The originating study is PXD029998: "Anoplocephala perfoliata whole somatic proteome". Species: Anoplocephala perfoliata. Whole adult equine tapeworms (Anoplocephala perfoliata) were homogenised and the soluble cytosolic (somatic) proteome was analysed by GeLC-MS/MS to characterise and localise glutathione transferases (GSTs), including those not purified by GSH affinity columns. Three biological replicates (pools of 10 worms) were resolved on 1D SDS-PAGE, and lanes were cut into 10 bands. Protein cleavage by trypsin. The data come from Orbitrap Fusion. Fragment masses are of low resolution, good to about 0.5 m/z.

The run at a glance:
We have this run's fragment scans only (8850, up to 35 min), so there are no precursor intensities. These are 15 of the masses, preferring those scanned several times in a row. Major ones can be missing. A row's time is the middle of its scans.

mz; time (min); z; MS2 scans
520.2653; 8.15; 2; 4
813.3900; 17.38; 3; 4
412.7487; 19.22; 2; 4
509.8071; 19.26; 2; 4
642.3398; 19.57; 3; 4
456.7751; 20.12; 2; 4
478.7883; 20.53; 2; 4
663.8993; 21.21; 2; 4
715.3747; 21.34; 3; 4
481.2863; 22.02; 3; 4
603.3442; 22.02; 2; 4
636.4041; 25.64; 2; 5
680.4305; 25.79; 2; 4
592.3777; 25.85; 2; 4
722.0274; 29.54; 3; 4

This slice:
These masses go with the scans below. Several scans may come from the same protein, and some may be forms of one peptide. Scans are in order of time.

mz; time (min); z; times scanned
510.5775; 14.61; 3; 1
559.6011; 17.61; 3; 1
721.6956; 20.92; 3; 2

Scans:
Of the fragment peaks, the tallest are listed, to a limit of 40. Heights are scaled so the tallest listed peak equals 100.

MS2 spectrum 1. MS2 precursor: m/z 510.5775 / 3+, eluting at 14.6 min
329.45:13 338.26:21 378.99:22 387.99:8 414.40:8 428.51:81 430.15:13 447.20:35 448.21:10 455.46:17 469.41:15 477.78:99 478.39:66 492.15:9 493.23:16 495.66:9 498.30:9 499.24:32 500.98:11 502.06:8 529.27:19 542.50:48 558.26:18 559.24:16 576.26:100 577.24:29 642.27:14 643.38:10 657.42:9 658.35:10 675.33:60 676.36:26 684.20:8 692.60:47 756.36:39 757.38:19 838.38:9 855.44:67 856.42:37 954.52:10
Top candidate: LGEDNINVVEGNEQ
Conf.: 0.90
Protein: Serine protease 1 (PRSS1, P00760, Bos taurus), a common contaminant
Identified fragments:
378.99: b7 2+
428.51: b8 2+
430.15: y4-NH3
447.20: y4
448.21: y4 13C
477.78: b9 2+
529.27: b5
542.50: b10 2+
558.26: y5-H2O
576.26: y5
577.24: y5 13C
642.27: b6
675.33: y6
676.36: y6 13C
692.60: b13 2+
756.36: b7
757.38: b7 13C
838.38: b8-NH3
855.44: b8
856.42: b8 13C
954.52: b9

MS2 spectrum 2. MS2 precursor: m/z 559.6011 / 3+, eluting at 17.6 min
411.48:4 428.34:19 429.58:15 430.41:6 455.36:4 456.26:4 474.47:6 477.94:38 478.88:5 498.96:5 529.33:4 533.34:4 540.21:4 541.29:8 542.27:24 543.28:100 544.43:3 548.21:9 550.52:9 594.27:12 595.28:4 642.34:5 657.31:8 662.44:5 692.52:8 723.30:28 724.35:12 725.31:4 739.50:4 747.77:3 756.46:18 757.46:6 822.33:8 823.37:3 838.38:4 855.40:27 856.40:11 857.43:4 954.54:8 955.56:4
Compared with scan 1, this peptide measures about 147.07 Da heavier. The peaks in common include scan 1's b5, b6, b8, b8 2+, b9, b9 2+, b10 2+ and b13 2+. Moved by the same mass: that scan's y4 to 594.27 (y5 here), y5 to 723.30 (y6 here), y6 to 822.33 (y7 here).
Top candidate: LGEDNINVVEGNEQF
Conf.: 0.90
Protein: Serine protease 1 (PRSS1, P00760, Bos taurus), a common contaminant
Identified fragments:
428.34: b8 2+
477.94: b9 2+
529.33: b5
542.27: b10 2+
594.27: y5
595.28: y5 13C
642.34: b6
692.52: b13 2+
723.30: y6
724.35: y6 13C
756.46: b7 or b14 2+
822.33: y7
823.37: y7 13C
838.38: b8-NH3
855.40: b8
856.40: b8 13C
954.54: b9
955.56: b9 13C

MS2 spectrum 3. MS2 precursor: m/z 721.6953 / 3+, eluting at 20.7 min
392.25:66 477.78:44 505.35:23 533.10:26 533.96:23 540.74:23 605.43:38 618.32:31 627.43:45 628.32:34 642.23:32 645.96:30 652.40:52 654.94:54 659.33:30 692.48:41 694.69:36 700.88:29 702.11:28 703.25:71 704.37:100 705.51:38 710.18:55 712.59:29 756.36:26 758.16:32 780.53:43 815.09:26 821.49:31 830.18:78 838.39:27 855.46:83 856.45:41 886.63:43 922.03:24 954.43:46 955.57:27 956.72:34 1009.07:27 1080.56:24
Relative to scan 2, this peptide measures about 486.28 Da heavier. Shared peaks include scan 2's b6, b8, b9 and b13 2+. Moved by the same mass: scan 2's y5 to 1080.56 (y10 here).
Top candidate: LGEDNINVVEGNEQFISASK
Conf.: 0.90
Protein: Serine protease 1 (PRSS1, P00760, Bos taurus), a common contaminant
Identified fragments:
392.25: y4
505.35: y5
540.74: y10 2+
605.43: y11 2+
642.23: b6
652.40: y6
654.94: y12 2+
692.48: b13 2+
704.37: y13 2+
756.36: b7
780.53: y7
830.18: b15 2+
838.39: b8-NH3
855.46: b8
856.45: b8 13C
886.63: b16 2+
954.43: b9
955.57: b9 13C
956.72: b18-H2O 2+
1009.07: b19 2+
1080.56: y10

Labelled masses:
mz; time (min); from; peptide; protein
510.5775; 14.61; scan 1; LGEDNINVVEGNEQ; PRSS1 of Bos taurus, a contaminant
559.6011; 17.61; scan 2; LGEDNINVVEGNEQF; PRSS1 of Bos taurus, a contaminant
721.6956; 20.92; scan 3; LGEDNINVVEGNEQFISASK; PRSS1 of Bos taurus, a contaminant

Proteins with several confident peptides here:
- Scans 1, 2 and 3: 3 peptides of Serine protease 1 (PRSS1, P00760, Bos taurus), a common contaminant. These scans cover residues 73-92 of its 246 residues.